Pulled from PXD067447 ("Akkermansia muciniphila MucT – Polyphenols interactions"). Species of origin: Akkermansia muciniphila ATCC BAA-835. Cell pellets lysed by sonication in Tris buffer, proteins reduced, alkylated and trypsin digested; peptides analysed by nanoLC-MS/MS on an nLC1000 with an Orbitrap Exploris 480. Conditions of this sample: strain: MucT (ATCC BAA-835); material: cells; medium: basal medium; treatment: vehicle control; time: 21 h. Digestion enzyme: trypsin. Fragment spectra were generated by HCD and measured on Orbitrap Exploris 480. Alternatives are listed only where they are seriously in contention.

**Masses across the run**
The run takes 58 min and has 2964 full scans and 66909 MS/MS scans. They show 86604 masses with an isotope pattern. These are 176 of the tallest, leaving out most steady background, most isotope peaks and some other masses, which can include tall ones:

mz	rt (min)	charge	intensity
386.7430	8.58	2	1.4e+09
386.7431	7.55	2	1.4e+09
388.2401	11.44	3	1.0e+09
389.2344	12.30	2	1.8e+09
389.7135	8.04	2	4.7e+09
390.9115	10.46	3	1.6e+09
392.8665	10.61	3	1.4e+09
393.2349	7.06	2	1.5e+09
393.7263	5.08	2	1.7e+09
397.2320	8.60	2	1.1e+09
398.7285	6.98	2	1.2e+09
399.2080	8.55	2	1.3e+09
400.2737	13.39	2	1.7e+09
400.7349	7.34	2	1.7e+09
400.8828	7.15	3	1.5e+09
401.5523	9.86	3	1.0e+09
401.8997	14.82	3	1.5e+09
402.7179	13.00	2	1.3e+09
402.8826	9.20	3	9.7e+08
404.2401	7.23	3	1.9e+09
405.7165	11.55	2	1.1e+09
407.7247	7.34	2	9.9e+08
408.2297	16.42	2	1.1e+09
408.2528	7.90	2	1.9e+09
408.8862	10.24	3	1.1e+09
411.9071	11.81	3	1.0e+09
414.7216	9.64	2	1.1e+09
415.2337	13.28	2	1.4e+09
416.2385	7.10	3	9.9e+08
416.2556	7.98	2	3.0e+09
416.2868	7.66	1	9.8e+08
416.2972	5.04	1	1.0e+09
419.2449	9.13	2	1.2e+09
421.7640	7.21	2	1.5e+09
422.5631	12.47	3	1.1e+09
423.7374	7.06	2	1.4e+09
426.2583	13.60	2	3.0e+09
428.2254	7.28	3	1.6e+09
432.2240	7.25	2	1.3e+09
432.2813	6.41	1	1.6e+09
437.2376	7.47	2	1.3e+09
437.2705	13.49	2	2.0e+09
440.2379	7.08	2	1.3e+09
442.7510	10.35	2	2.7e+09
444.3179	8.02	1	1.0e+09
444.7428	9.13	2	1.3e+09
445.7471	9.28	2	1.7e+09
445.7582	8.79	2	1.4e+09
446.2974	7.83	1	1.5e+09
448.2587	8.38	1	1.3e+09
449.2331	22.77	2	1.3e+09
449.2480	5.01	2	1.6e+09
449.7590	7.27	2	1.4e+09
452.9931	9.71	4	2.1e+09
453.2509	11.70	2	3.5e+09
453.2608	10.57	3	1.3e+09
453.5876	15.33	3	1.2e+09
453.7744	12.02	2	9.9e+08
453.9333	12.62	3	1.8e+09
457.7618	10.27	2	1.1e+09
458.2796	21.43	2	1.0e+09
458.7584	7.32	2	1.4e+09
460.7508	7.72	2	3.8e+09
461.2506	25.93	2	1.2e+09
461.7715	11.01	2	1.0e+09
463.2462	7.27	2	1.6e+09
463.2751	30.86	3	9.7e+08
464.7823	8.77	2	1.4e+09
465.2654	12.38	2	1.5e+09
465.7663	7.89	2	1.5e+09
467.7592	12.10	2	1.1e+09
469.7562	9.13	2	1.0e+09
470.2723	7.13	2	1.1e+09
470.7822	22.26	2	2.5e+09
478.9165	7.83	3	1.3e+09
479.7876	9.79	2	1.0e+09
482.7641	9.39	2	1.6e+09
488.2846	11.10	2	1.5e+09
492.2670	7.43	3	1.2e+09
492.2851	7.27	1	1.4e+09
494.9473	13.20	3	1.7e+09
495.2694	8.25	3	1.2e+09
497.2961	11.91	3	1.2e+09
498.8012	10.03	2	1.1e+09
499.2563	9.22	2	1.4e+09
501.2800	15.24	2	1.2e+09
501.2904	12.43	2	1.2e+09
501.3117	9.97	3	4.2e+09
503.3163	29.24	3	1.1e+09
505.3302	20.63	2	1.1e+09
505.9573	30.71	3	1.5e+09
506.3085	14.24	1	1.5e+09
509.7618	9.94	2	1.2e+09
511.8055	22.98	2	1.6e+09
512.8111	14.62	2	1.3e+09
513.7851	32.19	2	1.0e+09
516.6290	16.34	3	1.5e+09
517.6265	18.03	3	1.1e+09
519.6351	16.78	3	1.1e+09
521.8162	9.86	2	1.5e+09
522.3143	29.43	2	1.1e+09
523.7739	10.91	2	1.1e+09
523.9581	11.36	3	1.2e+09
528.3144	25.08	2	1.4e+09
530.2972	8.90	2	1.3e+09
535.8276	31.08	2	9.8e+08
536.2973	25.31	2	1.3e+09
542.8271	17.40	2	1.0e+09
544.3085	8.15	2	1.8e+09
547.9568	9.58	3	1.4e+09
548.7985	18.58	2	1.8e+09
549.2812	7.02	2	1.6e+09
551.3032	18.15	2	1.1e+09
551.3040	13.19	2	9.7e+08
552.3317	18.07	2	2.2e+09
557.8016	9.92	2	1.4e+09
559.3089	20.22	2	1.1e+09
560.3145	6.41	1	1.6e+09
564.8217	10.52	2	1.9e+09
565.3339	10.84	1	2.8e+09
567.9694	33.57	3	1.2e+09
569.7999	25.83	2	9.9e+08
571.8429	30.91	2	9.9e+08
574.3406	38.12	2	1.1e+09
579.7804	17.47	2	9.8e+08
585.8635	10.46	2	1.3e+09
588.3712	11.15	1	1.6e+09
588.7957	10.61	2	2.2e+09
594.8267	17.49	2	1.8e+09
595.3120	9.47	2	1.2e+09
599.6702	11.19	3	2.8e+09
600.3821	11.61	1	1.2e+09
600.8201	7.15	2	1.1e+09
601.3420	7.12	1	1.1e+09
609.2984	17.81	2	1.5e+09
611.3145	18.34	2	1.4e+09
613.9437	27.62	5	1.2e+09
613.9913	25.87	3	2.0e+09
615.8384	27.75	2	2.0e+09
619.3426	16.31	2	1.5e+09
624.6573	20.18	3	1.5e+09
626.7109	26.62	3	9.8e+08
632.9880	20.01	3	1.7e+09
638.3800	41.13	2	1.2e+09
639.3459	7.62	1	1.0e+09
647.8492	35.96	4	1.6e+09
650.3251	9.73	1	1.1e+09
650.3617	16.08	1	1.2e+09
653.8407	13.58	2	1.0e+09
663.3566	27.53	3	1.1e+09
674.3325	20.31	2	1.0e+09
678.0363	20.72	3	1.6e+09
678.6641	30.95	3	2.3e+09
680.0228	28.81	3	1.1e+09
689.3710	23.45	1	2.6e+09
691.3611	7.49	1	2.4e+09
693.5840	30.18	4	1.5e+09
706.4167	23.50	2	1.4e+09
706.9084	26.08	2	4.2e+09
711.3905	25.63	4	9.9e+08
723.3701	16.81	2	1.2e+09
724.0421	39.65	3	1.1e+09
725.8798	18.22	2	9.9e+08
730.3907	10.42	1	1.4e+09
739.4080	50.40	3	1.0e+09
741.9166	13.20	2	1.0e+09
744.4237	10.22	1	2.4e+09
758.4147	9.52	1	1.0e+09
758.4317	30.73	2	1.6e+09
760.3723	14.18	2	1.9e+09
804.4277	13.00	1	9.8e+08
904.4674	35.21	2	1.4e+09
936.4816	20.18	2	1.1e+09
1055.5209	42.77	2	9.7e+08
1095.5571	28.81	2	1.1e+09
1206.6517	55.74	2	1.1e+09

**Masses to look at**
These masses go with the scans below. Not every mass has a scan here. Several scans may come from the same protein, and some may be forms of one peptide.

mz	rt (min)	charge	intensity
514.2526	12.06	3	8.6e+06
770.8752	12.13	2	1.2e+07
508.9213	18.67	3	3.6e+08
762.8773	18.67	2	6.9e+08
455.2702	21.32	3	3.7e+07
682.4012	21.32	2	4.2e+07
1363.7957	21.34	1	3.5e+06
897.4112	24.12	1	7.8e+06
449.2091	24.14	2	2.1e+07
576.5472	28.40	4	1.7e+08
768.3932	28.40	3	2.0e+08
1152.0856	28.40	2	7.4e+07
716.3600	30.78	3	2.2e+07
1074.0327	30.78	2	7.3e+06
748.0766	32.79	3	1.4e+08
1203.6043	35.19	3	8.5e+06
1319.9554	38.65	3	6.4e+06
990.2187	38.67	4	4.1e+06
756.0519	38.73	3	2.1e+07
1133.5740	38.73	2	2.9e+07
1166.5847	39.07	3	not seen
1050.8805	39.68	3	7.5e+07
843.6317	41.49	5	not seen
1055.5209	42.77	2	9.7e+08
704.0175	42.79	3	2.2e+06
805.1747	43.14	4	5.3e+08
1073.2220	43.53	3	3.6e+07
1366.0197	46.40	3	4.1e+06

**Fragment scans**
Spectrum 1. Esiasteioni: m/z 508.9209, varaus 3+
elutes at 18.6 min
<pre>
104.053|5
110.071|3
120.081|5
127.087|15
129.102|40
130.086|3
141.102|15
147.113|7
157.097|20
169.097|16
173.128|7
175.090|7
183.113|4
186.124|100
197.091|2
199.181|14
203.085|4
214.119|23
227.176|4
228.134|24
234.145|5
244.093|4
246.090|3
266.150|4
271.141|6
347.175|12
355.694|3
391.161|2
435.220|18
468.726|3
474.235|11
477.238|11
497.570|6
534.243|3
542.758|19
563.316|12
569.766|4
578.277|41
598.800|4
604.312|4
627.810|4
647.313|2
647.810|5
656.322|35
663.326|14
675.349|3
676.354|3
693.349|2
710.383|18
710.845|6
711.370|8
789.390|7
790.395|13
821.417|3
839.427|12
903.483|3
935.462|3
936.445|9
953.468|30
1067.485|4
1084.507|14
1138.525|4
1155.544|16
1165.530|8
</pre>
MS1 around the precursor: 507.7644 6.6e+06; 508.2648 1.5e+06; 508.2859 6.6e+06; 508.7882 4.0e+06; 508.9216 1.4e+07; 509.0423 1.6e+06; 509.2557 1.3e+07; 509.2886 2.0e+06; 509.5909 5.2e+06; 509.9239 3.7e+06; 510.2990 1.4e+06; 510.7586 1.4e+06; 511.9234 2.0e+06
Peak identities:
imm(M) 104.053
imm(F) 120.081
y1-H2O+ 129.102
y1-NH3+ 130.086
y1+ 147.113
internal VG 157.097
internal AM-CO 175.090
a2+ 186.124
b2-NH3+ 197.091
internal AM 203.085
b2+ 214.119
internal GVA 228.134
y2+ 234.145
internal NE 244.093
internal MN 246.090
b3+ 271.141
y6++ 355.694
internal NEF 391.161
y4+ 435.220
y8-NH3++ 468.726
y8++ 477.238
y9-NH3++ 534.243
y9++ 542.758
y5+ 563.316
y10-NH3++ 569.766
y10++ 578.277
y11++ 627.810
y12-H2O++ 647.313
y12-NH3++ 647.810
y12++ 656.322
y6+ 710.383
y7-H2O+ 821.417
y7+ 839.427
y8-H2O+ 935.462
y8-NH3+ 936.445
y8+ 953.468
y9-NH3+ 1067.485
y9+ 1084.507
y10-NH3+ 1138.525
y10+ 1155.544
ID: NVGVAMNEFKSNSK (0.99)
Probably co-isolated: LLNASAVPCK (2+), giving b2+ 227.176, y3+ 347.175, y6+ 604.312, y7+ 675.349, y8+ 789.390

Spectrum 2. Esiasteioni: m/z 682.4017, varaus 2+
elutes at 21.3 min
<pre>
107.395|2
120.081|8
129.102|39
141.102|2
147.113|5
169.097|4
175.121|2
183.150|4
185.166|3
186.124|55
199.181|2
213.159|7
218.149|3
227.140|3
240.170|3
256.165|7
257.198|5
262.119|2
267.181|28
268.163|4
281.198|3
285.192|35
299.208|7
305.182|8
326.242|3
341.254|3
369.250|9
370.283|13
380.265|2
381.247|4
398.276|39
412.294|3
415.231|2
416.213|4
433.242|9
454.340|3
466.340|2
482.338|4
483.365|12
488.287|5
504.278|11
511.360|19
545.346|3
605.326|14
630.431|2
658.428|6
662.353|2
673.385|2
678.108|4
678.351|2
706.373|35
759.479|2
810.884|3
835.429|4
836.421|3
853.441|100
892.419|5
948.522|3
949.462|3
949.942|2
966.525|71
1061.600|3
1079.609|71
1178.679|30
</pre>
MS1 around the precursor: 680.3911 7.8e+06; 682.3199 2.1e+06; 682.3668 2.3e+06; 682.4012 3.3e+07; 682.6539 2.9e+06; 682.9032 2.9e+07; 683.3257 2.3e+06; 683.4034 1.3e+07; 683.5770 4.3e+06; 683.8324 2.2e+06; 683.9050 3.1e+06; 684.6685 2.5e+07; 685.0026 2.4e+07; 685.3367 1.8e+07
Peak identities:
imm(F) 120.081
y1-H2O+ 129.102
y1+ 147.113
b2-NH3+ 169.097
internal VL-CO 185.166
b2+ 186.124
internal VL 213.159
y2+ 218.149
a3+ 257.198
b3-H2O+ 267.181
b3-NH3+ 268.163
b3+ 285.192
y3+ 305.182
internal VLI 326.242
internal KVL 341.254
a4+ 370.283
b4-H2O+ 380.265
b4-NH3+ 381.247
b4+ 398.276
y4-H2O+ 415.231
y4-NH3+ 416.213
y4+ 433.242
internal KVLI 454.340
a5+ 483.365
y5+ 504.278
b5+ 511.360
y6+ 605.326
a6+ 630.431
b6+ 658.428
y7+ 706.373
b7+ 759.479
y8-H2O+ 835.429
y8-NH3+ 836.421
y8+ 853.441
y9-H2O+ 948.522
y9+ 966.525
y10-H2O+ 1061.600
y10+ 1079.609
y11+ 1178.679
ID: GKVLIFTTAQSAK (0.99)

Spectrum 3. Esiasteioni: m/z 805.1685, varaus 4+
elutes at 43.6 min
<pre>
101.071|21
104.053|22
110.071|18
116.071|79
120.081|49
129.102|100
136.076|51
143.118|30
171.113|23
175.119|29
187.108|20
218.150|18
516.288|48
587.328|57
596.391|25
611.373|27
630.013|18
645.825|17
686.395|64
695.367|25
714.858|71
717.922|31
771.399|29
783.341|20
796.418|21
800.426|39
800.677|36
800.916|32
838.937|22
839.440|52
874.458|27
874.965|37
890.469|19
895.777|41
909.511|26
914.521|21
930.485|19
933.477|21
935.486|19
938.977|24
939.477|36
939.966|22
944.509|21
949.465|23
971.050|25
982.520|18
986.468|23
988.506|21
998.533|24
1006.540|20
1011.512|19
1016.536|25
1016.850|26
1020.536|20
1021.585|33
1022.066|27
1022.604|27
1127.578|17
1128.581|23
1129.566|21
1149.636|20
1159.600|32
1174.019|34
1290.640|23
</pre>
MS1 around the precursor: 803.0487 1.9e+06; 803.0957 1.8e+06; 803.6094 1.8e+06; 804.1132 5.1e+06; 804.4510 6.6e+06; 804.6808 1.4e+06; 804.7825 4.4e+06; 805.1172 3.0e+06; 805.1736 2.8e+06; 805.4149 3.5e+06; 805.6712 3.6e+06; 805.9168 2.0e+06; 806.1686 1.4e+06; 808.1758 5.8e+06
Peak identities:
imm(M) 104.053
a2+ 129.102
imm(Y) 136.076
y1+ 175.119
y5+ 516.288
y6+ 587.328
y7+ 686.395
y15++ 714.858
y16++ 771.399
precursor-NH3++++ 800.916
b10+ 949.465
y12-H2O+ 1127.578
y12-H2O+ iso1 1128.581
b12+ 1159.600
b13+ 1290.640
ID: VGIGSSVGEYPLMVTSVLPGEDGSTVVAGNAVR (0.90)

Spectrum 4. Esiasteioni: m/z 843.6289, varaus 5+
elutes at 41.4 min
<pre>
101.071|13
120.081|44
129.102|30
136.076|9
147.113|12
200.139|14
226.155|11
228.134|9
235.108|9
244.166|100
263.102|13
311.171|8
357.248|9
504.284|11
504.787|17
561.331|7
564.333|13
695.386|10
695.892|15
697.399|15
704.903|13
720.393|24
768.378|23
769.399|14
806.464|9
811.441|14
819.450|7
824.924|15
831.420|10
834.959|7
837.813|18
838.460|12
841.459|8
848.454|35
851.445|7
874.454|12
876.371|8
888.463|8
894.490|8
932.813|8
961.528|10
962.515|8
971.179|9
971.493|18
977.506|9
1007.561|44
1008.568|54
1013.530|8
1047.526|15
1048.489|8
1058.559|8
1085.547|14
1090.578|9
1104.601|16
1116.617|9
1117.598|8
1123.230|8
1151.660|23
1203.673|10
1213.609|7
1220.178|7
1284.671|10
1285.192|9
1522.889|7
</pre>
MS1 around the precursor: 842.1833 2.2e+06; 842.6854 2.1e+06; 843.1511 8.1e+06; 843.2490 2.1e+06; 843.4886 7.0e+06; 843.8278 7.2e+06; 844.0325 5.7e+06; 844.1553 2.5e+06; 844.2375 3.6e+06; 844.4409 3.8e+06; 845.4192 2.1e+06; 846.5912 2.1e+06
Peak identities:
imm(Q) 101.071
imm(F) 120.081
y1-H2O+ 129.102
y1+ 147.113
y2-H2O+ 226.155
a2+ 235.108
y2+ 244.166
b2+ 263.102
y3+ 357.248
b12++ 695.386
b12++ iso1 695.892
y6+ 720.393
b14++ 819.450
y7-NH3+ 831.420
y7+ 848.454
y8+ 961.528
y9-NH3+ 1058.559
ID: FDPESFRGKVLIFTTAQSAKTLELDDNDNLQDTFIPK (0.90)

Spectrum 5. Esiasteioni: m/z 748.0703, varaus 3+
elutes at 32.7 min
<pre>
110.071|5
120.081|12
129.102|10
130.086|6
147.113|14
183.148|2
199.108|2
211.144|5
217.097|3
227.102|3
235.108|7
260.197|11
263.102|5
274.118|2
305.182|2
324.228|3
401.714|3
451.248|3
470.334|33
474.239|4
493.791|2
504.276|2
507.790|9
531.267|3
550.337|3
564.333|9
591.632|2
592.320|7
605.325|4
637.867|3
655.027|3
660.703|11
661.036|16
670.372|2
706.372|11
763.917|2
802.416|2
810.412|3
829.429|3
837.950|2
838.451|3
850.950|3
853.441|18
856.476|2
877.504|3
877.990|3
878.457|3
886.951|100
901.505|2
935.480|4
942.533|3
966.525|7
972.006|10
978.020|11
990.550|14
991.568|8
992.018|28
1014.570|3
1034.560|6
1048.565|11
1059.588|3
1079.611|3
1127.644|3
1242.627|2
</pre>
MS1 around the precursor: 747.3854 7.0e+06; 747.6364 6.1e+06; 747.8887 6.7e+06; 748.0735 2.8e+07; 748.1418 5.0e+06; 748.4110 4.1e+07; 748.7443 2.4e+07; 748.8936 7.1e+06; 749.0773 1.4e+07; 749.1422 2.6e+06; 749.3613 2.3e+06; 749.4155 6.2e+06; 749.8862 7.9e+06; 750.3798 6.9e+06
Compared with scan 2, this peptide measures about 878.40 Da heavier. Recurring here: that scan's y1+, y3+, y5+, y6+, y7+, y8+, y9+ and y10+.
Peak identities:
imm(F) 120.081
y1-H2O+ 129.102
y1-NH3+ 130.086
y1+ 147.113
a2+ 235.108
b2+ 263.102
y3+ 305.182
y5+ 504.276
y6+ 605.325
y18+++ 660.703
y18+++ iso1 661.036
y7+ 706.372
y8+ 853.441
y16++ 877.504
y9+ 966.525
y18++ 990.550
y10+ 1079.611
ID: FDPESFRGKVLIFTTAQSAK (0.99)

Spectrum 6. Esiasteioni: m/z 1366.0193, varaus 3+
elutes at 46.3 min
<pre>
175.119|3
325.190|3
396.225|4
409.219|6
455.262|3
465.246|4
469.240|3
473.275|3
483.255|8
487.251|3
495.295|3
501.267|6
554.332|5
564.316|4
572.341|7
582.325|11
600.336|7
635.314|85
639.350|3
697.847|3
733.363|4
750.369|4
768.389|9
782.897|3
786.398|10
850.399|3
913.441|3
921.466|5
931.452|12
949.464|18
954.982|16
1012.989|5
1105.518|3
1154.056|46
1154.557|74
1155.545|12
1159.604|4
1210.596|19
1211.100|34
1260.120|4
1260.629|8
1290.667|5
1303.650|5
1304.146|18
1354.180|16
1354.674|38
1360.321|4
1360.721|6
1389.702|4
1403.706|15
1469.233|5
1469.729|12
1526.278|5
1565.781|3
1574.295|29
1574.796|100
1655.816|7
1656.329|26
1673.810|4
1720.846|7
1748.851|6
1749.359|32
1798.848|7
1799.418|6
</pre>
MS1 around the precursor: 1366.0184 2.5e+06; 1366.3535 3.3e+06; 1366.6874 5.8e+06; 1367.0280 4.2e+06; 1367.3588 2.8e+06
Compared with scan 3, the neutral mass is about 878.39 Da heavier. Shared peaks include scan 3's b10+, b12+ and y1+. Moved by the same mass, divided by the ion's charge: that scan's y15++ to 1154.056 (y22++ here), y16++ to 1210.596 (y23++ here).
Peak identities:
y1+ 175.119
b5-H2O+ 396.225
y3+ 409.219
a6+ 473.275
b6-H2O+ 483.255
b6+ 501.267
a7+ 572.341
b7-H2O+ 582.325
b7+ 600.336
y5+ 635.314
b8-H2O+ 639.350
y12++ 697.847
y13++ 733.363
b9-H2O+ 768.389
y14++ 782.897
b9+ 786.398
a10+ 921.466
b10-H2O+ 931.452
b10+ 949.464
y18++ 954.982
y21++ 1105.518
y22++ 1154.056
y22++ iso1 1154.557
b12+ 1159.604
y23++ 1210.596
y23++ iso1 1211.100
y24++ 1260.120
y24++ iso1 1260.629
y25++ 1303.650
y26++ 1354.180
y26++ iso1 1354.674
b14+ 1389.702
y27++ 1403.706
y28++ 1469.233
y28++ iso1 1469.729
y30-NH3++ 1565.781
y30++ 1574.295
y30++ iso1 1574.796
y31++ 1655.816
y31++ iso1 1656.329
y33++ 1748.851
ID: VGIGSSVGEYPLMVTSVLPGEDGSTVVAGNAVRFDPESFR (0.90)

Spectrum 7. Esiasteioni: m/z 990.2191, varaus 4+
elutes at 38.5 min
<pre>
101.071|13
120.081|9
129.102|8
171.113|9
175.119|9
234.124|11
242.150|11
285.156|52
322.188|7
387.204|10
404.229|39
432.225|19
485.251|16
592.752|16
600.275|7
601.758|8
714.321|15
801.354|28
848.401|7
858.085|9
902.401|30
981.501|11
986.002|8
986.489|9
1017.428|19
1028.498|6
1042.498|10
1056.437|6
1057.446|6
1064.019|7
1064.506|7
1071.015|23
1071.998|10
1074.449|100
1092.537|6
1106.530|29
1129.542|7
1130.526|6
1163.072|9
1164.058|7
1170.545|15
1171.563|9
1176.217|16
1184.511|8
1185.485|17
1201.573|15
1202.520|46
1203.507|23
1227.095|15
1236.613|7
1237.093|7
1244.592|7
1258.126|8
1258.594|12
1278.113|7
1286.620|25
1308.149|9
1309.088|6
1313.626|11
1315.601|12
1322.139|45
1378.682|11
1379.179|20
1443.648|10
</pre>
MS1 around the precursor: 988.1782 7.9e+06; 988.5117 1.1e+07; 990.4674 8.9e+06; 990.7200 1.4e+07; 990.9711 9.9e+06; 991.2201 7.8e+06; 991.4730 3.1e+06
Peak identities:
imm(Q) 101.071
imm(F) 120.081
b2+ 171.113
y1+ 175.119
internal LQ 242.150
b3+ 285.156
y2+ 322.188
a4+ 404.229
b4+ 432.225
y3+ 485.251
y10-H2O++ 592.752
y4+ 600.275
y10++ 601.758
y5+ 714.321
y6+ 801.354
b24+++ 858.085
y7+ 902.401
y8+ 1017.428
y9-H2O+ 1056.437
y9-H2O+ iso1 1057.446
b19++ 1064.019
y9+ 1074.449
b20++ 1129.542
b21-H2O++ 1164.058
y32+++ 1176.217
y10-NH3+ 1185.485
b22++ 1201.573
y10+ 1202.520
b24-NH3++ 1278.113
b24++ 1286.620
b25-NH3++ 1313.626
y11+ 1315.601
b25++ 1322.139
b26++ 1378.682
b26++ iso1 1379.179
y13+ 1443.648
ID: LGNFPDDITADRVVAQHNYMSGLGALQGDTSNDYFR (0.99)

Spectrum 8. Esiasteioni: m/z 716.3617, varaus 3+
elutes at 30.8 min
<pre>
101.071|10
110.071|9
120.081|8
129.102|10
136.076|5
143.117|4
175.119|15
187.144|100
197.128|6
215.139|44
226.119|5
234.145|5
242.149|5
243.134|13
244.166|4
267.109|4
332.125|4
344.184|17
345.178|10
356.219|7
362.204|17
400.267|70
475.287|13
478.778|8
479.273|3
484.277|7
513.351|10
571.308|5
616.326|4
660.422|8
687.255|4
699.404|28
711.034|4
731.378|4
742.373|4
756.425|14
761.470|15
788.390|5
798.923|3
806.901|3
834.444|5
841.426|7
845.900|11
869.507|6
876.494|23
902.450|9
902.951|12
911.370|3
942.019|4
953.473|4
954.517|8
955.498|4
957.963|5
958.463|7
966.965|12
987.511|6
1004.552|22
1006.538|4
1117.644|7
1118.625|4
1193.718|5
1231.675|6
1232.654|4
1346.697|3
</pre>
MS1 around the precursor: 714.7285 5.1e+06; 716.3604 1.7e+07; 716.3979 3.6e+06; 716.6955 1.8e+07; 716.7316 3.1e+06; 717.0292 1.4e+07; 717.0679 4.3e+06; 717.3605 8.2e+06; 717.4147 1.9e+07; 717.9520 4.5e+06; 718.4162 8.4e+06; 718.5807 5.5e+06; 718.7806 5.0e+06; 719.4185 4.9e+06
Peak identities:
imm(Q) 101.071
imm(F) 120.081
y1+ 175.119
a2+ 187.144
b2-H2O+ 197.128
b2+ 215.139
internal LQ 242.149
internal LE 243.134
b3+ 344.184
internal LEL 356.219
y3+ 400.267
y4+ 513.351
y5+ 660.422
y6+ 761.470
y13++ 788.390
y14++ 845.900
y7+ 876.494
y15++ 902.450
y15++ iso1 902.951
y16-H2O++ 957.963
y16-NH3++ 958.463
y16++ 966.965
y8-NH3+ 987.511
y8+ 1004.552
y9+ 1117.644
y10+ 1231.675
y11+ 1346.697
ID: TLELDDNDNLQDTFIPKR (0.99)

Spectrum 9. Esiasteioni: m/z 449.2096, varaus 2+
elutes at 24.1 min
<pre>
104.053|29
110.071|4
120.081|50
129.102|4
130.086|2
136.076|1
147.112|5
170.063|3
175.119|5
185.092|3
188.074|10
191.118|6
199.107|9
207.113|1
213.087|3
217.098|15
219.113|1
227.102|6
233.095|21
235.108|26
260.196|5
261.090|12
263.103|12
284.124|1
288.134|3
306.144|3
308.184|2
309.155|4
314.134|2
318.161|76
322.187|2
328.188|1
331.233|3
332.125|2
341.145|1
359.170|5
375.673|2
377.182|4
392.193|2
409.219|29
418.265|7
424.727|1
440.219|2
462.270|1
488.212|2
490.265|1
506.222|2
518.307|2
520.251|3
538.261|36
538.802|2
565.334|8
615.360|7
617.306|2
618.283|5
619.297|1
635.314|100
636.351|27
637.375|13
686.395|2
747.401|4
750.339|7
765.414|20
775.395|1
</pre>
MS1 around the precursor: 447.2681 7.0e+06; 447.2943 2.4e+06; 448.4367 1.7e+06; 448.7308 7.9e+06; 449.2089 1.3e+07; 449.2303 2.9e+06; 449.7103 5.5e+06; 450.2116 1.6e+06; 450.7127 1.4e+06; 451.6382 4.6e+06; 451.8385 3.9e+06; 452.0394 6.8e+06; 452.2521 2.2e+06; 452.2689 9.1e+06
Compared with scan 6, the neutral mass is about 3198.63 Da lighter. The peaks in common include scan 6's y1+, y3+ and y5+.
Peak identities:
imm(F) 120.081
y1+ 175.119
internal DP-CO 185.092
internal PE-CO 199.107
internal DP 213.087
internal PE 227.102
a2+ 235.108
b2+ 263.103
y5-H2O++ 309.155
internal PES 314.134
y5++ 318.161
y2+ 322.187
y6++ 375.673
y3-NH3+ 392.193
y3+ 409.219
y4-H2O+ 520.251
y4+ 538.261
y5-H2O+ 617.306
y5-NH3+ 618.283
y5+ 635.314
y6+ 750.339
ID: FDPESFR (0.99)
Probably co-isolated: MEAFSALK (2+), giving y1+ 147.112, y2+ 260.196, b2+ 261.090, y3+ 331.233, b3+ 332.125, y4+ 418.265, y5+ 565.334, y7+ 765.414

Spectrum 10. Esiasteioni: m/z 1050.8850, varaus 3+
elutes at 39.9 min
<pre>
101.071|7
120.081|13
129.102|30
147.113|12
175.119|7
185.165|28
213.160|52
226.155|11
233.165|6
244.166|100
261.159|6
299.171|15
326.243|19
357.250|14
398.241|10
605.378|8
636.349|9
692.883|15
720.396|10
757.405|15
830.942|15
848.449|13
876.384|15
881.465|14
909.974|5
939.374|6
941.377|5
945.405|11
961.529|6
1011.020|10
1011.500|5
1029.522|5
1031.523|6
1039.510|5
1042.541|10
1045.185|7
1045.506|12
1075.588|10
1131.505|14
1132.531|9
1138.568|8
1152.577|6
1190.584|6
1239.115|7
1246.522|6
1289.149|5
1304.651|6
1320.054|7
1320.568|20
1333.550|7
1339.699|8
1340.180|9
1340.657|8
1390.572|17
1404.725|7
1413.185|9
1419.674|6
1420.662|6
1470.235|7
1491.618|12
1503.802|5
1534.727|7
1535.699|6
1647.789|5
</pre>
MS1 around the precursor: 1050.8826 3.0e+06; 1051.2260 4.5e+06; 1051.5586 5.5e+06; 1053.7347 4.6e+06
Compared with scan 4, the neutral mass is about 1063.47 Da lighter. Shared peaks include scan 4's y1+, y2+, y3+, y6+ and y7+.
Peak identities:
imm(Q) 101.071
imm(F) 120.081
y1-H2O+ 129.102
y1+ 147.113
a2+ 185.165
b2+ 213.160
y2-H2O+ 226.155
internal IF-CO 233.165
y2+ 244.166
internal IF 261.159
b3+ 326.243
y3+ 357.250
y6+ 720.396
y7+ 848.449
b9+ 961.529
b19-H2O++ 1029.522
y9+ 1075.588
y23++ 1289.149
y11+ 1304.651
y25++ 1413.185
y12+ 1419.674
y14+ 1647.789
ID: VLIFTTAQSAKTLELDDNDNLQDTFIPK (0.99)

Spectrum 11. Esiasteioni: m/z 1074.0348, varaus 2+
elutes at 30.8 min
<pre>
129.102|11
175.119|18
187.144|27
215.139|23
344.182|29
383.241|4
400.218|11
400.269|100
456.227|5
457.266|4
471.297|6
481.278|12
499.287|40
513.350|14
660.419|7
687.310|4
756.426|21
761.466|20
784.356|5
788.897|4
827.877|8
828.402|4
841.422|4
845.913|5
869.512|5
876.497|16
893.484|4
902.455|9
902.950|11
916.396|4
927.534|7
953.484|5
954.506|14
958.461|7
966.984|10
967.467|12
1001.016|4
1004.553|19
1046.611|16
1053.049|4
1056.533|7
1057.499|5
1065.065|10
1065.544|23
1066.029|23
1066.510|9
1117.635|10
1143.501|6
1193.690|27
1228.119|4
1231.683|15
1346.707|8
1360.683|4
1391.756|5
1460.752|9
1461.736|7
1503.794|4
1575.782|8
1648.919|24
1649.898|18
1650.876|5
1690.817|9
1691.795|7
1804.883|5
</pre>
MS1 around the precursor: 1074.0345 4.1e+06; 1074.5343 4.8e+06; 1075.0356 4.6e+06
The same neutral mass as scan 8, in a different charge state and at about the same time. Recurring here: that scan's y7+, y8+, y9+, y10+, y11+, y14++, y15++ and y16++.
Peak identities:
y1+ 175.119
a2+ 187.144
b2+ 215.139
b3+ 344.182
y3-NH3+ 383.241
y3+ 400.269
b4+ 457.266
y4+ 513.350
y5+ 660.419
b6+ 687.310
y6+ 761.466
y14++ 845.913
y7+ 876.497
y15++ 902.455
y15++ iso1 902.950
b8+ 916.396
y16-NH3++ 958.461
y16++ 966.984
y8+ 1004.553
y9+ 1117.635
b10+ 1143.501
y10+ 1231.683
y11+ 1346.707
y12+ 1460.752
y13+ 1575.782
y14+ 1690.817
ID: TLELDDNDNLQDTFIPKR (0.99)

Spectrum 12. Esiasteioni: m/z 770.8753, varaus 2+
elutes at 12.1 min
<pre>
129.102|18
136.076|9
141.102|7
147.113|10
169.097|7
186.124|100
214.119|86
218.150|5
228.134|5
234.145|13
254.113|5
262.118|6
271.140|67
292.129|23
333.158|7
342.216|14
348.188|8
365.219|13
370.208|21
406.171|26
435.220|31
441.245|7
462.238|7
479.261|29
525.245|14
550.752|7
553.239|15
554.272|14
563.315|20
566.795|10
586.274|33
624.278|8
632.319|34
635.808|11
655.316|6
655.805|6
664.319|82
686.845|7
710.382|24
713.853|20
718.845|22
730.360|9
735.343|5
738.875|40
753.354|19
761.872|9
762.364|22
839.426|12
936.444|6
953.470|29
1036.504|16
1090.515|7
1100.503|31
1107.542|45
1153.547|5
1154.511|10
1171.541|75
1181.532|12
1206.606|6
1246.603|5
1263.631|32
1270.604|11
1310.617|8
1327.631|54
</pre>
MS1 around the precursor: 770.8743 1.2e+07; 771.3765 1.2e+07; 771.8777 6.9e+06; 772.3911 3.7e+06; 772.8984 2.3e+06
Compared with scan 1, the neutral mass is about 16.00 Da heavier. The peaks in common include that scan's b3+, y1+, y2+, y4+, y5+, y6+, y7+ and y8+. Moved by the same mass, divided by the ion's charge: scan 1's y9+ to 1100.503, y9++ to 550.752, y10+ to 1171.541, y10++ to 586.274, y11++ to 635.808.
Peak identities:
y1-H2O+ 129.102
y1+ 147.113
a2+ 186.124
b2+ 214.119
internal GVA 228.134
y2+ 234.145
b3-NH3+ 254.113
b3+ 271.140
a4+ 342.216
y3+ 348.188
b4+ 370.208
y4+ 435.220
b5+ 441.245
y9++ 550.752
y10-CH4SO++ 554.272
y5+ 563.315
y10++ 586.274
y12-CH4SO++ 632.319
y11++ 635.808
y12-H2O++ 655.316
y12-NH3++ 655.805
y12++ 664.319
y6+ 710.382
y13++ 713.853
precursor-CH4SO++ 738.875
precursor-H2O++ 761.872
precursor-NH3++ 762.364
y7+ 839.426
y8-NH3+ 936.444
y8+ 953.470
y9-CH4SO+ 1036.504
y9+ 1100.503
y10-CH4SO+ 1107.542
y10-NH3+ 1154.511
y10+ 1171.541
y11-CH4SO+ 1206.606
y12-CH4SO+ 1263.631
y11+ 1270.604
y12+ 1327.631
ID: NVGVAM[+15.9949]NEFKSNSK (0.99)

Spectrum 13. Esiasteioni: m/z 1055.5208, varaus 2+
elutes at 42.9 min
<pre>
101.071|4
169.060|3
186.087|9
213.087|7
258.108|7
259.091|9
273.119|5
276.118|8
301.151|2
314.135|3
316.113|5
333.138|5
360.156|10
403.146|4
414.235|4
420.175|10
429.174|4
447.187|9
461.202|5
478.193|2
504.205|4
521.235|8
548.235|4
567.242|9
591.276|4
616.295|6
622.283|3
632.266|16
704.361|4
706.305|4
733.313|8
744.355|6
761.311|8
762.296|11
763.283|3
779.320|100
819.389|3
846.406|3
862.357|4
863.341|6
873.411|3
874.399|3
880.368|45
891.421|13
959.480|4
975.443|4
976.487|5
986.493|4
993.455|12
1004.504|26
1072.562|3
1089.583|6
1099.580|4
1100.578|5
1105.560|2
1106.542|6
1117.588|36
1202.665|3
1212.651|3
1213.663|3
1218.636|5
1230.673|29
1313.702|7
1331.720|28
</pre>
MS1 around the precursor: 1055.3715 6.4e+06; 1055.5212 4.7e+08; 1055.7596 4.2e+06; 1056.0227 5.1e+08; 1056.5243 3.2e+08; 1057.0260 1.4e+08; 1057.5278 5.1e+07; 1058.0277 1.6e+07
Peak identities:
imm(Q) 101.071
internal GQ 186.087
internal PD 213.087
y2-H2O+ 258.108
y2-NH3+ 259.091
internal SGQ 273.119
y2+ 276.118
b3+ 301.151
internal TPD 314.135
y3-NH3+ 316.113
y3+ 333.138
internal PDF 360.156
y4-NH3+ 403.146
b4+ 414.235
y4+ 420.175
internal PDFS 447.187
internal TPDF 461.202
internal SDQF 478.193
internal PDFSG 504.205
y5+ 567.242
b6+ 616.295
internal PDFSGQ 632.266
b7+ 744.355
y7-H2O+ 761.311
y7-NH3+ 762.296
y7+ 779.320
y8-H2O+ 862.357
y8-NH3+ 863.341
b8-H2O+ 873.411
b8-NH3+ 874.399
y8+ 880.368
b8+ 891.421
y9-H2O+ 975.443
b9-H2O+ 986.493
y9+ 993.455
b9+ 1004.504
b10-H2O+ 1099.580
b10-H2O+ iso1 1100.578
y10+ 1106.542
b10+ 1117.588
b11+ 1230.673
b12-H2O+ 1313.702
b12+ 1331.720
ID: GKDISDQFLILTPDFSGQE (0.99)

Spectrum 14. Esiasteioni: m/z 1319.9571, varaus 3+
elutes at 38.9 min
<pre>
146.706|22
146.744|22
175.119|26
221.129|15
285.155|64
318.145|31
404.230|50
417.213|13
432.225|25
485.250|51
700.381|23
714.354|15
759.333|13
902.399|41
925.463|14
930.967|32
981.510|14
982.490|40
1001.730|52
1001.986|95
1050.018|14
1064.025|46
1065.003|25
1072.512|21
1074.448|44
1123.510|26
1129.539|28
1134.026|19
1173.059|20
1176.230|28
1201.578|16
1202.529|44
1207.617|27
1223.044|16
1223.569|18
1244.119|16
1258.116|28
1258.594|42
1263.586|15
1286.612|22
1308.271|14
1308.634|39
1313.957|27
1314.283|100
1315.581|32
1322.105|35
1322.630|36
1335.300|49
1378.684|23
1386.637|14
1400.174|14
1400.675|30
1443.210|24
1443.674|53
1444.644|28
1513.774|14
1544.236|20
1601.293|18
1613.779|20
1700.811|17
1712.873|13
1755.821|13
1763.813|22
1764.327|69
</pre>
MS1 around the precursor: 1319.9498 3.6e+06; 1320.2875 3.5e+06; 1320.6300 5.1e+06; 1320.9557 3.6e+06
Same neutral mass as scan 7, in a different charge state and at about the same time. Recurring here: that scan's b26++, y1+, y3+, y7+, y9+, y10+, y11+ and y13+.
Peak identities:
y1+ 175.119
b3+ 285.155
a4+ 404.230
b4+ 432.225
y3+ 485.250
b7+ 759.333
y7+ 902.399
b17++ 925.463
b18++ 982.490
b19++ 1064.025
y9+ 1074.448
y20++ 1123.510
b20++ 1129.539
b21++ 1173.059
b22++ 1201.578
y10+ 1202.529
y22++ 1223.044
b23++ 1258.116
y23-H2O++ 1263.586
b24++ 1286.612
precursor-H2O+++ 1313.957
precursor-NH3+++ 1314.283
y11+ 1315.581
y24++ 1322.105
b26++ 1378.684
y12+ 1386.637
y25++ 1400.174
y25++ iso1 1400.675
y13+ 1443.674
b14+ 1513.774
y15+ 1613.779
y16+ 1700.811
b16+ 1712.873
y32++ 1763.813
y32++ iso1 1764.327
ID: LGNFPDDITADRVVAQHNYMSGLGALQGDTSNDYFR (0.99)

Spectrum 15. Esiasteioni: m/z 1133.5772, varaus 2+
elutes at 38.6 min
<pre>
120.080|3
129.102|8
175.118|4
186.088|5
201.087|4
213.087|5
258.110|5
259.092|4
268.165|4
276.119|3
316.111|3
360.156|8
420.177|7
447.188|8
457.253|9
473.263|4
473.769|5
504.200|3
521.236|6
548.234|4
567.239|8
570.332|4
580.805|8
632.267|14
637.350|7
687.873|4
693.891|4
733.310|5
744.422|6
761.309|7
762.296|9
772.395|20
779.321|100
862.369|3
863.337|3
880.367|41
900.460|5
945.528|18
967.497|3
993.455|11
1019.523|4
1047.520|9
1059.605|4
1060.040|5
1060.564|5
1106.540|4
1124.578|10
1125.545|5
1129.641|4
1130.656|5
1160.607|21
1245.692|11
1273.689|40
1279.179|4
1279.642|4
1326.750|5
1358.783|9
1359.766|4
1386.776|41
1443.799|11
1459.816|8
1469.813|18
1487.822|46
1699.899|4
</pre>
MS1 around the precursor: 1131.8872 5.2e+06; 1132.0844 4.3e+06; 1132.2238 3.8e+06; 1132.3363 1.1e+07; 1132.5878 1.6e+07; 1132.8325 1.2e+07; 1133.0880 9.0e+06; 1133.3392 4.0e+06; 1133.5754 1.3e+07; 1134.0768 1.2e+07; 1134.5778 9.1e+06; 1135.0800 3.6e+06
Compared with scan 13, the neutral mass is about 156.11 Da heavier. Shared peaks include that scan's y2+, y4+, y5+, y7+, y8+, y9+ and y10+. Shifted by that mass: scan 13's b3+ to 457.253 (b4+ here), b6+ to 772.395 (b7+ here), b7+ to 900.460 (b8+ here), b8+ to 1047.520 (b9+ here), b9+ to 1160.607 (b10+ here).
Peak identities:
imm(F) 120.080
internal GQ 186.088
internal PD 213.087
y2-H2O+ 258.110
y2-NH3+ 259.092
y2+ 276.119
y3-NH3+ 316.111
internal PDF 360.156
y4+ 420.177
internal PDFS 447.188
b4+ 457.253
y5+ 567.239
b5+ 570.332
b10++ 580.805
internal PDFSGQ 632.267
b11++ 637.350
b12++ 693.891
b13++ 744.422
y7-H2O+ 761.309
y7-NH3+ 762.296
b7+ 772.395
y7+ 779.321
y8-NH3+ 863.337
y8+ 880.367
b8+ 900.460
b17++ 967.497
y9+ 993.455
a9+ 1019.523
b9+ 1047.520
b19++ 1060.040
y10+ 1106.540
precursor-H2O++ 1124.578
b10+ 1160.607
a11+ 1245.692
b11+ 1273.689
a12+ 1358.783
b12+ 1386.776
b13-H2O+ 1469.813
b13+ 1487.822
b15+ 1699.899
ID: RGKDISDQFLILTPDFSGQE (0.99)

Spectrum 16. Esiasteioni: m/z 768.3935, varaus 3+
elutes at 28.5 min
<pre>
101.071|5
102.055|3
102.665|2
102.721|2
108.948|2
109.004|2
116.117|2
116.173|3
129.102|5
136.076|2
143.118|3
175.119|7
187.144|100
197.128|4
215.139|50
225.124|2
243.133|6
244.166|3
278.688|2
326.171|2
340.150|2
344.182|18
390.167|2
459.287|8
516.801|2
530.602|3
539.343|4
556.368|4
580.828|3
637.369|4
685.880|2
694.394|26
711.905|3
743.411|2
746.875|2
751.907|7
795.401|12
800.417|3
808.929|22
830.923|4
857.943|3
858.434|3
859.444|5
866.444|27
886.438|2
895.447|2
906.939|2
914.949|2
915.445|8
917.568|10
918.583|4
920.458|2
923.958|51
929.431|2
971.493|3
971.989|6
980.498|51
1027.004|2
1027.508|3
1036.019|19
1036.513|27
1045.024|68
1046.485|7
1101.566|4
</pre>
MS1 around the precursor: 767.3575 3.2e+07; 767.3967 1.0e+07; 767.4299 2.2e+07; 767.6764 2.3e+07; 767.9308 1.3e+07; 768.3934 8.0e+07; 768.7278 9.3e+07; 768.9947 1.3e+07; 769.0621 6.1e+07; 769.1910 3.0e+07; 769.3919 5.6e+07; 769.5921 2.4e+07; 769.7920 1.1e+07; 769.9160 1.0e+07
Compared with scan 8, this peptide measures about 156.10 Da heavier. Recurring here: scan 8's b2+, b3+ and y1+. Shifted by that mass, divided by the ion's charge: scan 8's y3+ to 556.368 (y4+ here), y6+ to 917.568 (y7+ here), y13++ to 866.444 (y14++ here), y14++ to 923.958 (y15++ here), y15++ to 980.498 (y16++ here).
Peak identities:
imm(Q) 101.071
imm(E) 102.055
y1+ 175.119
a2+ 187.144
b2-H2O+ 197.128
b2+ 215.139
internal LE-H2O 225.124
internal LE 243.133
y4++ 278.688
b3-H2O+ 326.171
b3+ 344.182
y7++ 459.287
y8++ 516.801
y4-NH3+ 539.343
y4+ 556.368
y9++ 580.828
y10++ 637.369
y11-NH3++ 685.880
y11++ 694.394
y12++ 751.907
y13-NH3++ 800.417
y13++ 808.929
y14++ 866.444
y15-H2O++ 914.949
y15-NH3++ 915.445
y7+ 917.568
y15++ 923.958
y16-H2O++ 971.493
y16-NH3++ 971.989
y16++ 980.498
y17-H2O++ 1036.019
y17-NH3++ 1036.513
y17++ 1045.024
y18++ 1101.566
ID: TLELDDNDNLQDTFIPKRR (0.99)

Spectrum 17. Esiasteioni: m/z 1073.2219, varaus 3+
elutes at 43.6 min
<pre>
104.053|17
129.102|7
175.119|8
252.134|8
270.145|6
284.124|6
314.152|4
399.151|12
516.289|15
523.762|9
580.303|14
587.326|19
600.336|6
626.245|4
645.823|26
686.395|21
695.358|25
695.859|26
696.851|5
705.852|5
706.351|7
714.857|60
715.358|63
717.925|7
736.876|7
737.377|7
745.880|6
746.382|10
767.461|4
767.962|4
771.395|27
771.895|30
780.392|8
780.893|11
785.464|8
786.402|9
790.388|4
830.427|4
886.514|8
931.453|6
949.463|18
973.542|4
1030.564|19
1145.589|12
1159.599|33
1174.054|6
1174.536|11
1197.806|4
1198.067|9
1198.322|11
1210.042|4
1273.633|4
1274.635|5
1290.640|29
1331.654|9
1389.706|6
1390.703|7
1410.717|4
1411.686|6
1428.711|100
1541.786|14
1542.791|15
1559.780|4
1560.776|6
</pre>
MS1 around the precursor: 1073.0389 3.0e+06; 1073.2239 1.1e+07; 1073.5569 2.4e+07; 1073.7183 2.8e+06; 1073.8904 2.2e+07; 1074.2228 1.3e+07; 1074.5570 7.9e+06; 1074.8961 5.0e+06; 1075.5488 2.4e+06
Same neutral mass as scan 3, in a different charge state and at about the same time. The peaks in common include scan 3's b12+, b13+, y1+, y5+, y6+, y7+, y15++ and y16++.
Peak identities:
imm(M) 104.053
a2+ 129.102
y1+ 175.119
internal PGE 284.124
internal PGED 399.151
y5+ 516.289
y6+ 587.326
b7+ 600.336
y7+ 686.395
y15-H2O++ 705.852
y15-NH3++ 706.351
y15++ 714.857
y15++ iso1 715.358
y16++ 771.395
y16++ iso1 771.895
y8+ 785.464
b9+ 786.402
y9+ 886.514
b10-H2O+ 931.453
b10+ 949.463
y10+ 973.542
y11+ 1030.564
y12+ 1145.589
b12+ 1159.599
y13+ 1274.635
b13+ 1290.640
y14+ 1331.654
b14+ 1389.706
b14+ iso1 1390.703
y15-NH3+ 1411.686
y15+ 1428.711
y16+ 1541.786
y16+ iso1 1542.791
y32++ 1559.780
ID: VGIGSSVGEYPLMVTSVLPGEDGSTVVAGNAVR (0.99)

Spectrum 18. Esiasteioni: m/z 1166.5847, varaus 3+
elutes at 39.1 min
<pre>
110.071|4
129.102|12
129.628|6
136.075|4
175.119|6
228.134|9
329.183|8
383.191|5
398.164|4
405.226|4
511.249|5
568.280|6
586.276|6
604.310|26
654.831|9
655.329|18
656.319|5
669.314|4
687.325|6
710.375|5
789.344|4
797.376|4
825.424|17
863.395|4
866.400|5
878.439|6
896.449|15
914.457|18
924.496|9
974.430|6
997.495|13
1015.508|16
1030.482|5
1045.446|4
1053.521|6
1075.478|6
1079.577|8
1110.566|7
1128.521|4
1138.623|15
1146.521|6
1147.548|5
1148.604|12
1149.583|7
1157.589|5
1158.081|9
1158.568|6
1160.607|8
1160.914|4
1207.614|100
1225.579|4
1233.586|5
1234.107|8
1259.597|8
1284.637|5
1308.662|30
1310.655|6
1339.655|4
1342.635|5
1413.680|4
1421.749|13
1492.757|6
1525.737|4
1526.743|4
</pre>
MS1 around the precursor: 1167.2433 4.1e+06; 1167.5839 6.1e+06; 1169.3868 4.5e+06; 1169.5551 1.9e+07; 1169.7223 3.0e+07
Peak identities:
imm(Y) 136.075
y1+ 175.119
b2+ 228.134
b3+ 329.183
internal PGEV 383.191
y3+ 405.226
y4+ 568.280
y11++ 604.310
y12++ 654.831
y5+ 655.329
b9-H2O+ 797.376
y7+ 825.424
b10-H2O+ 896.449
b10+ 914.457
y8+ 924.496
b11-H2O+ 997.495
b11+ 1015.508
y9+ 1053.521
y10+ 1110.566
y11+ 1207.614
b13-NH3+ 1225.579
y12+ 1308.662
y13+ 1421.749
y14+ 1492.757
ID: VQTPSGGSTVTP[+15.9949]NGEIYDGQALTPGEVGISYVMR at M+1 (0.80); none of these (0.20)

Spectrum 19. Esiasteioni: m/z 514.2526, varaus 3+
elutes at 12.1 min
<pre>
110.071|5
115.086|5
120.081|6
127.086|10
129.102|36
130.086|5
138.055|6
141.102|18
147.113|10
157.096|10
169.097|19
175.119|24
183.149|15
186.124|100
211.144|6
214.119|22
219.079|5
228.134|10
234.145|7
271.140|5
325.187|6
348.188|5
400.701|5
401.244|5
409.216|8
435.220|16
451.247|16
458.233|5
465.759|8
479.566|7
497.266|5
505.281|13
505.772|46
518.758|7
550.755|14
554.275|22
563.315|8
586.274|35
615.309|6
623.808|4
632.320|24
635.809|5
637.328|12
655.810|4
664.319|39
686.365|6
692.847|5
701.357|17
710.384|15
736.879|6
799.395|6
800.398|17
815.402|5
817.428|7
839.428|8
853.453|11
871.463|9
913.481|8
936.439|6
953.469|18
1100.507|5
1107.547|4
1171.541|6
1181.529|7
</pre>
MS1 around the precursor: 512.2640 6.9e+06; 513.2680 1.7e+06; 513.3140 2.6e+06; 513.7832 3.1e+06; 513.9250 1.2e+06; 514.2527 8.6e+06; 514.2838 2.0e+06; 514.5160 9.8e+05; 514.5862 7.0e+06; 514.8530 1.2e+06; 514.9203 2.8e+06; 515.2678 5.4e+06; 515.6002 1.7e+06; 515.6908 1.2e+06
The same neutral mass as scan 12, in a different charge state and at about the same time. The peaks in common include scan 12's y7+, y8+, y9+, y9++, y10+, y10++, y11++ and y12++.
Peak identities:
imm(F) 120.081
y1-H2O+ 129.102
y1-NH3+ 130.086
y1+ 147.113
internal VG 157.096
a2+ 186.124
b2+ 214.119
internal AM[+15.9949] 219.079
internal GVA 228.134
y2+ 234.145
b3+ 271.140
y3+ 348.188
y4+ 435.220
y9-CH4SO++ 518.758
y9++ 550.755
y10-CH4SO++ 554.275
y5+ 563.315
y10++ 586.274
y12-CH4SO++ 632.320
y11++ 635.809
y12-NH3++ 655.810
y12++ 664.319
y6+ 710.384
y7+ 839.428
y8-NH3+ 936.439
y8+ 953.469
y9+ 1100.507
y10-CH4SO+ 1107.547
y10+ 1171.541
ID: NVGVAM[+15.9949]NEFKSNSK (0.99)

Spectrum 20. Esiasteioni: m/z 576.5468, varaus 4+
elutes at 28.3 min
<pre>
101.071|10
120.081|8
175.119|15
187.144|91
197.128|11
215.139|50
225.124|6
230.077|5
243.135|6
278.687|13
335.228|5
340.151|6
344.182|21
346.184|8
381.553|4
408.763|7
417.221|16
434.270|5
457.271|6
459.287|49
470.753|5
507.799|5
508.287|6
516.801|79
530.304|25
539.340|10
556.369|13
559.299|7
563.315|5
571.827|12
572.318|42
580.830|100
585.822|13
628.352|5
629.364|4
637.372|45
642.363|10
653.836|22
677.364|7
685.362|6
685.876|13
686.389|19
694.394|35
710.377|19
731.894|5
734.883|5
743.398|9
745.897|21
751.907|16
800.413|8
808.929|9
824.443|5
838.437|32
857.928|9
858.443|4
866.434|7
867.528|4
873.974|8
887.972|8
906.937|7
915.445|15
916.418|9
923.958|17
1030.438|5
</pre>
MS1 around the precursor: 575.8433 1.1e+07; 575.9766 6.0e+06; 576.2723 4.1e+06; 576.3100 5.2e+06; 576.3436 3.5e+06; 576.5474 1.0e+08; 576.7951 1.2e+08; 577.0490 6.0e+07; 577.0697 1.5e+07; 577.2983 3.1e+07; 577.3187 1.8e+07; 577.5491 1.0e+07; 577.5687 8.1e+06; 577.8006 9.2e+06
Same neutral mass as scan 16, in a different charge state and at about the same time. Shared peaks include that scan's y8++, y9++, y10++, y11++, y12++, y13++, y14++ and y15++.
Peak identities:
imm(Q) 101.071
imm(F) 120.081
y1+ 175.119
a2+ 187.144
b2-H2O+ 197.128
b2+ 215.139
internal LE-H2O 225.124
internal DN 230.077
internal LE 243.135
y4++ 278.687
y5++ 335.228
b3+ 344.182
y6++ 408.763
y7++ 459.287
y8-H2O++ 507.799
y8-NH3++ 508.287
y8++ 516.801
y4-NH3+ 539.340
y4+ 556.369
y9-H2O++ 571.827
y9-NH3++ 572.318
y9++ 580.830
y10++ 637.372
y11-NH3++ 685.876
y11++ 694.394
y12-NH3++ 743.398
y12++ 751.907
y13-NH3++ 800.413
y13++ 808.929
y14-NH3++ 857.928
y14++ 866.434
y15-NH3++ 915.445
y15++ 923.958
b9+ 1030.438
ID: TLELDDNDNLQDTFIPKRR (0.99)
Probably co-isolated: FARPHRPSVEELAQGVLAGNR (4+), giving y3+ 346.184, y4+ 417.221, y5+ 530.304, y7+ 686.389

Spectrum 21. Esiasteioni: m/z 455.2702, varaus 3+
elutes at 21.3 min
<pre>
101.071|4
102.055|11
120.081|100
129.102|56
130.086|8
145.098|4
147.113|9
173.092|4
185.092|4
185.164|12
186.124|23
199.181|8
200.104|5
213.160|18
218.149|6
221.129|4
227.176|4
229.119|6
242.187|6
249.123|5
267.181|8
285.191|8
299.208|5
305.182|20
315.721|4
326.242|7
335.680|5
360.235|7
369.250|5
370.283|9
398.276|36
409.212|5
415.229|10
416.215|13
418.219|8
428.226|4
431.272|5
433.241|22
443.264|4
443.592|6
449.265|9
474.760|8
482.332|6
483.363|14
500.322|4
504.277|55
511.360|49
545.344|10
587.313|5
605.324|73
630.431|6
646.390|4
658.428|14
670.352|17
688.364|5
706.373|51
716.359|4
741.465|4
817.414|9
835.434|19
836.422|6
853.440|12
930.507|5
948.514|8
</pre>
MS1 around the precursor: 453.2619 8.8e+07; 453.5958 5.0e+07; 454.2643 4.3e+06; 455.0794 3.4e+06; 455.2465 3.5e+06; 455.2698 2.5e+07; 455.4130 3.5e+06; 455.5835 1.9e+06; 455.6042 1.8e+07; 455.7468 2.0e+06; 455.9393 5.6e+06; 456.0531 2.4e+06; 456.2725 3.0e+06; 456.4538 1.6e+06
Same neutral mass as scan 2, in a different charge state and at about the same time. The peaks in common include scan 2's y1+, y2+, y3+, y4+, y5+, y6+, y7+ and y8+.
Peak identities:
imm(Q) 101.071
imm(F) 120.081
y1-H2O+ 129.102
y1-NH3+ 130.086
internal TA-CO 145.098
y1+ 147.113
internal TA 173.092
internal VL-CO 185.164
b2+ 186.124
internal LI-CO 199.181
internal AQ 200.104
internal VL 213.160
y2+ 218.149
internal FT-CO 221.129
internal LI 227.176
internal FT 249.123
b3-H2O+ 267.181
b3+ 285.191
y3+ 305.182
internal VLI 326.242
a4+ 370.283
b4+ 398.276
y4-H2O+ 415.229
y4-NH3+ 416.215
y8-H2O++ 418.219
y4+ 433.241
precursor-H2O+++ 449.265
y9-H2O++ 474.760
a5+ 483.363
y5+ 504.277
b5+ 511.360
y6-H2O+ 587.313
y6+ 605.324
a6+ 630.431
b6+ 658.428
y7-H2O+ 688.364
y7+ 706.373
b7-H2O+ 741.465
y8-H2O+ 835.434
y8+ 853.440
y9-H2O+ 948.514
ID: GKVLIFTTAQSAK (0.99)

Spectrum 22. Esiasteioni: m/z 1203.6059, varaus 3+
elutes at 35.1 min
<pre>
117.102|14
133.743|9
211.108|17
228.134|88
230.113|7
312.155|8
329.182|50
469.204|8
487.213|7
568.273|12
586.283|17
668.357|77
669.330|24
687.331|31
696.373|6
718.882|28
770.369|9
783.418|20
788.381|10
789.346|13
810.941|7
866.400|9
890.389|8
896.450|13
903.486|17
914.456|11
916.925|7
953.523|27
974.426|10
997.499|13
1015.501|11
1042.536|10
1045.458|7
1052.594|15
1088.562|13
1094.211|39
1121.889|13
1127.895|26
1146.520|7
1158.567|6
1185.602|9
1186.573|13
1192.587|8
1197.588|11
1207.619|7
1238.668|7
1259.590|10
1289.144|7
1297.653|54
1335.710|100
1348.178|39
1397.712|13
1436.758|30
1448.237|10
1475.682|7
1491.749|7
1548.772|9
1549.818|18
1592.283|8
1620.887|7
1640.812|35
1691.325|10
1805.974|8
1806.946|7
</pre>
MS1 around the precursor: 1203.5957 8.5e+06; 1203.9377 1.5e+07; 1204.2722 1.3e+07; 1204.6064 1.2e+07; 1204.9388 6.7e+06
Peak identities:
b2-NH3+ 211.108
b2+ 228.134
internal QT 230.113
b3-NH3+ 312.155
b3+ 329.182
internal PSGGST 487.213
y12++ 668.357
y13++ 718.882
y6+ 783.418
y15++ 810.941
b10-H2O+ 896.450
y17++ 903.486
b10+ 914.456
y8+ 953.523
b11-H2O+ 997.499
b11+ 1015.501
y19++ 1042.536
y9+ 1052.594
y32+++ 1094.211
y33+++ 1127.895
precursor-H2O+++ 1197.588
y11+ 1238.668
y24-NH3++ 1289.144
y24++ 1297.653
y12+ 1335.710
y25++ 1348.178
y26++ 1397.712
y13+ 1436.758
y27++ 1448.237
y28++ 1491.749
y30++ 1548.772
y31++ 1592.283
y15+ 1620.887
y32++ 1640.812
y33++ 1691.325
y17+ 1805.974
ID: VQTPSGGSTVTPNGEIYDGQALTPGEVGISYVMRK (0.99)

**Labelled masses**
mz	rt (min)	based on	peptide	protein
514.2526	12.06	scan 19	NVGVAM[+15.9949]NEFKSNSK	Prepilin-type N-terminal cleavage/methylation domain-containing protein (B2UNC1)
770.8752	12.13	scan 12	NVGVAM[+15.9949]NEFKSNSK	Prepilin-type N-terminal cleavage/methylation domain-containing protein (B2UNC1)
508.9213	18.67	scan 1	NVGVAMNEFKSNSK	Prepilin-type N-terminal cleavage/methylation domain-containing protein (B2UNC1)
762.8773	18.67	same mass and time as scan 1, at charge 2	NVGVAMNEFKSNSK	Prepilin-type N-terminal cleavage/methylation domain-containing protein (B2UNC1)
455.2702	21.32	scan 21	GKVLIFTTAQSAK	Prepilin-type N-terminal cleavage/methylation domain-containing protein (B2UNC1)
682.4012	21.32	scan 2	GKVLIFTTAQSAK	Prepilin-type N-terminal cleavage/methylation domain-containing protein (B2UNC1)
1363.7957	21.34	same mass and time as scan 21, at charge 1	GKVLIFTTAQSAK	Prepilin-type N-terminal cleavage/methylation domain-containing protein (B2UNC1)
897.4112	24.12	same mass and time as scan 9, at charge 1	FDPESFR	Prepilin-type N-terminal cleavage/methylation domain-containing protein (B2UNC1)
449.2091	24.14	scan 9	FDPESFR	Prepilin-type N-terminal cleavage/methylation domain-containing protein (B2UNC1)
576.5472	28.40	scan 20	TLELDDNDNLQDTFIPKRR	Prepilin-type N-terminal cleavage/methylation domain-containing protein (B2UNC1)
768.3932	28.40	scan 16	TLELDDNDNLQDTFIPKRR	Prepilin-type N-terminal cleavage/methylation domain-containing protein (B2UNC1)
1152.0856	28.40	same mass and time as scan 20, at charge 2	TLELDDNDNLQDTFIPKRR	Prepilin-type N-terminal cleavage/methylation domain-containing protein (B2UNC1)
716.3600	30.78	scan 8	TLELDDNDNLQDTFIPKR	Prepilin-type N-terminal cleavage/methylation domain-containing protein (B2UNC1)
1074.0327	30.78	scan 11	TLELDDNDNLQDTFIPKR	Prepilin-type N-terminal cleavage/methylation domain-containing protein (B2UNC1)
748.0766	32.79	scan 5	FDPESFRGKVLIFTTAQSAK	Prepilin-type N-terminal cleavage/methylation domain-containing protein (B2UNC1)
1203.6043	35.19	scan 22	VQTPSGGSTVTPNGEIYDGQALTPGEVGISYVMRK	Prepilin-type N-terminal cleavage/methylation domain-containing protein (B2UNC1)
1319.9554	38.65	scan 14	LGNFPDDITADRVVAQHNYMSGLGALQGDTSNDYFR	Prepilin-type N-terminal cleavage/methylation domain-containing protein (B2UNC1)
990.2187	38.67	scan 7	LGNFPDDITADRVVAQHNYMSGLGALQGDTSNDYFR	Prepilin-type N-terminal cleavage/methylation domain-containing protein (B2UNC1)
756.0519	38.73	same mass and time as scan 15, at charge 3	RGKDISDQFLILTPDFSGQE	Prepilin-type N-terminal cleavage/methylation domain-containing protein (B2UNC1)
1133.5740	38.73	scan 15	RGKDISDQFLILTPDFSGQE	Prepilin-type N-terminal cleavage/methylation domain-containing protein (B2UNC1)
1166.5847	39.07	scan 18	VQTPSGGSTVTP[+15.9949]NGEIYDGQALTPGEVGISYVMR at M+1 (uncertain)	Prepilin-type N-terminal cleavage/methylation domain-containing protein (B2UNC1), if the peptide is right
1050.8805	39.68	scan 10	VLIFTTAQSAKTLELDDNDNLQDTFIPK	Prepilin-type N-terminal cleavage/methylation domain-containing protein (B2UNC1)
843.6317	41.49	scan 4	FDPESFRGKVLIFTTAQSAKTLELDDNDNLQDTFIPK	Prepilin-type N-terminal cleavage/methylation domain-containing protein (B2UNC1)
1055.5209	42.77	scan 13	GKDISDQFLILTPDFSGQE	Prepilin-type N-terminal cleavage/methylation domain-containing protein (B2UNC1)
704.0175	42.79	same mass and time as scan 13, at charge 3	GKDISDQFLILTPDFSGQE	Prepilin-type N-terminal cleavage/methylation domain-containing protein (B2UNC1)
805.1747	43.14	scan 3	VGIGSSVGEYPLMVTSVLPGEDGSTVVAGNAVR	Prepilin-type N-terminal cleavage/methylation domain-containing protein (B2UNC1)
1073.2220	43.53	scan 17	VGIGSSVGEYPLMVTSVLPGEDGSTVVAGNAVR	Prepilin-type N-terminal cleavage/methylation domain-containing protein (B2UNC1)
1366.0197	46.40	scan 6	VGIGSSVGEYPLMVTSVLPGEDGSTVVAGNAVRFDPESFR	Prepilin-type N-terminal cleavage/methylation domain-containing protein (B2UNC1)

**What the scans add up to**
- Scans 1, 2, 3, 4, 5, 6, 7, 8, 9, 10, 11, 12, 13, 14, 15, 16, 17, 19, 20, 21 and 22: 14 peptides of Prepilin-type N-terminal cleavage/methylation domain-containing protein (Amuc_0394, B2UNC1). These scans cover residues 55-104, 121-155 and 162-252 of its 252 residues. Scan 18 may belong here too.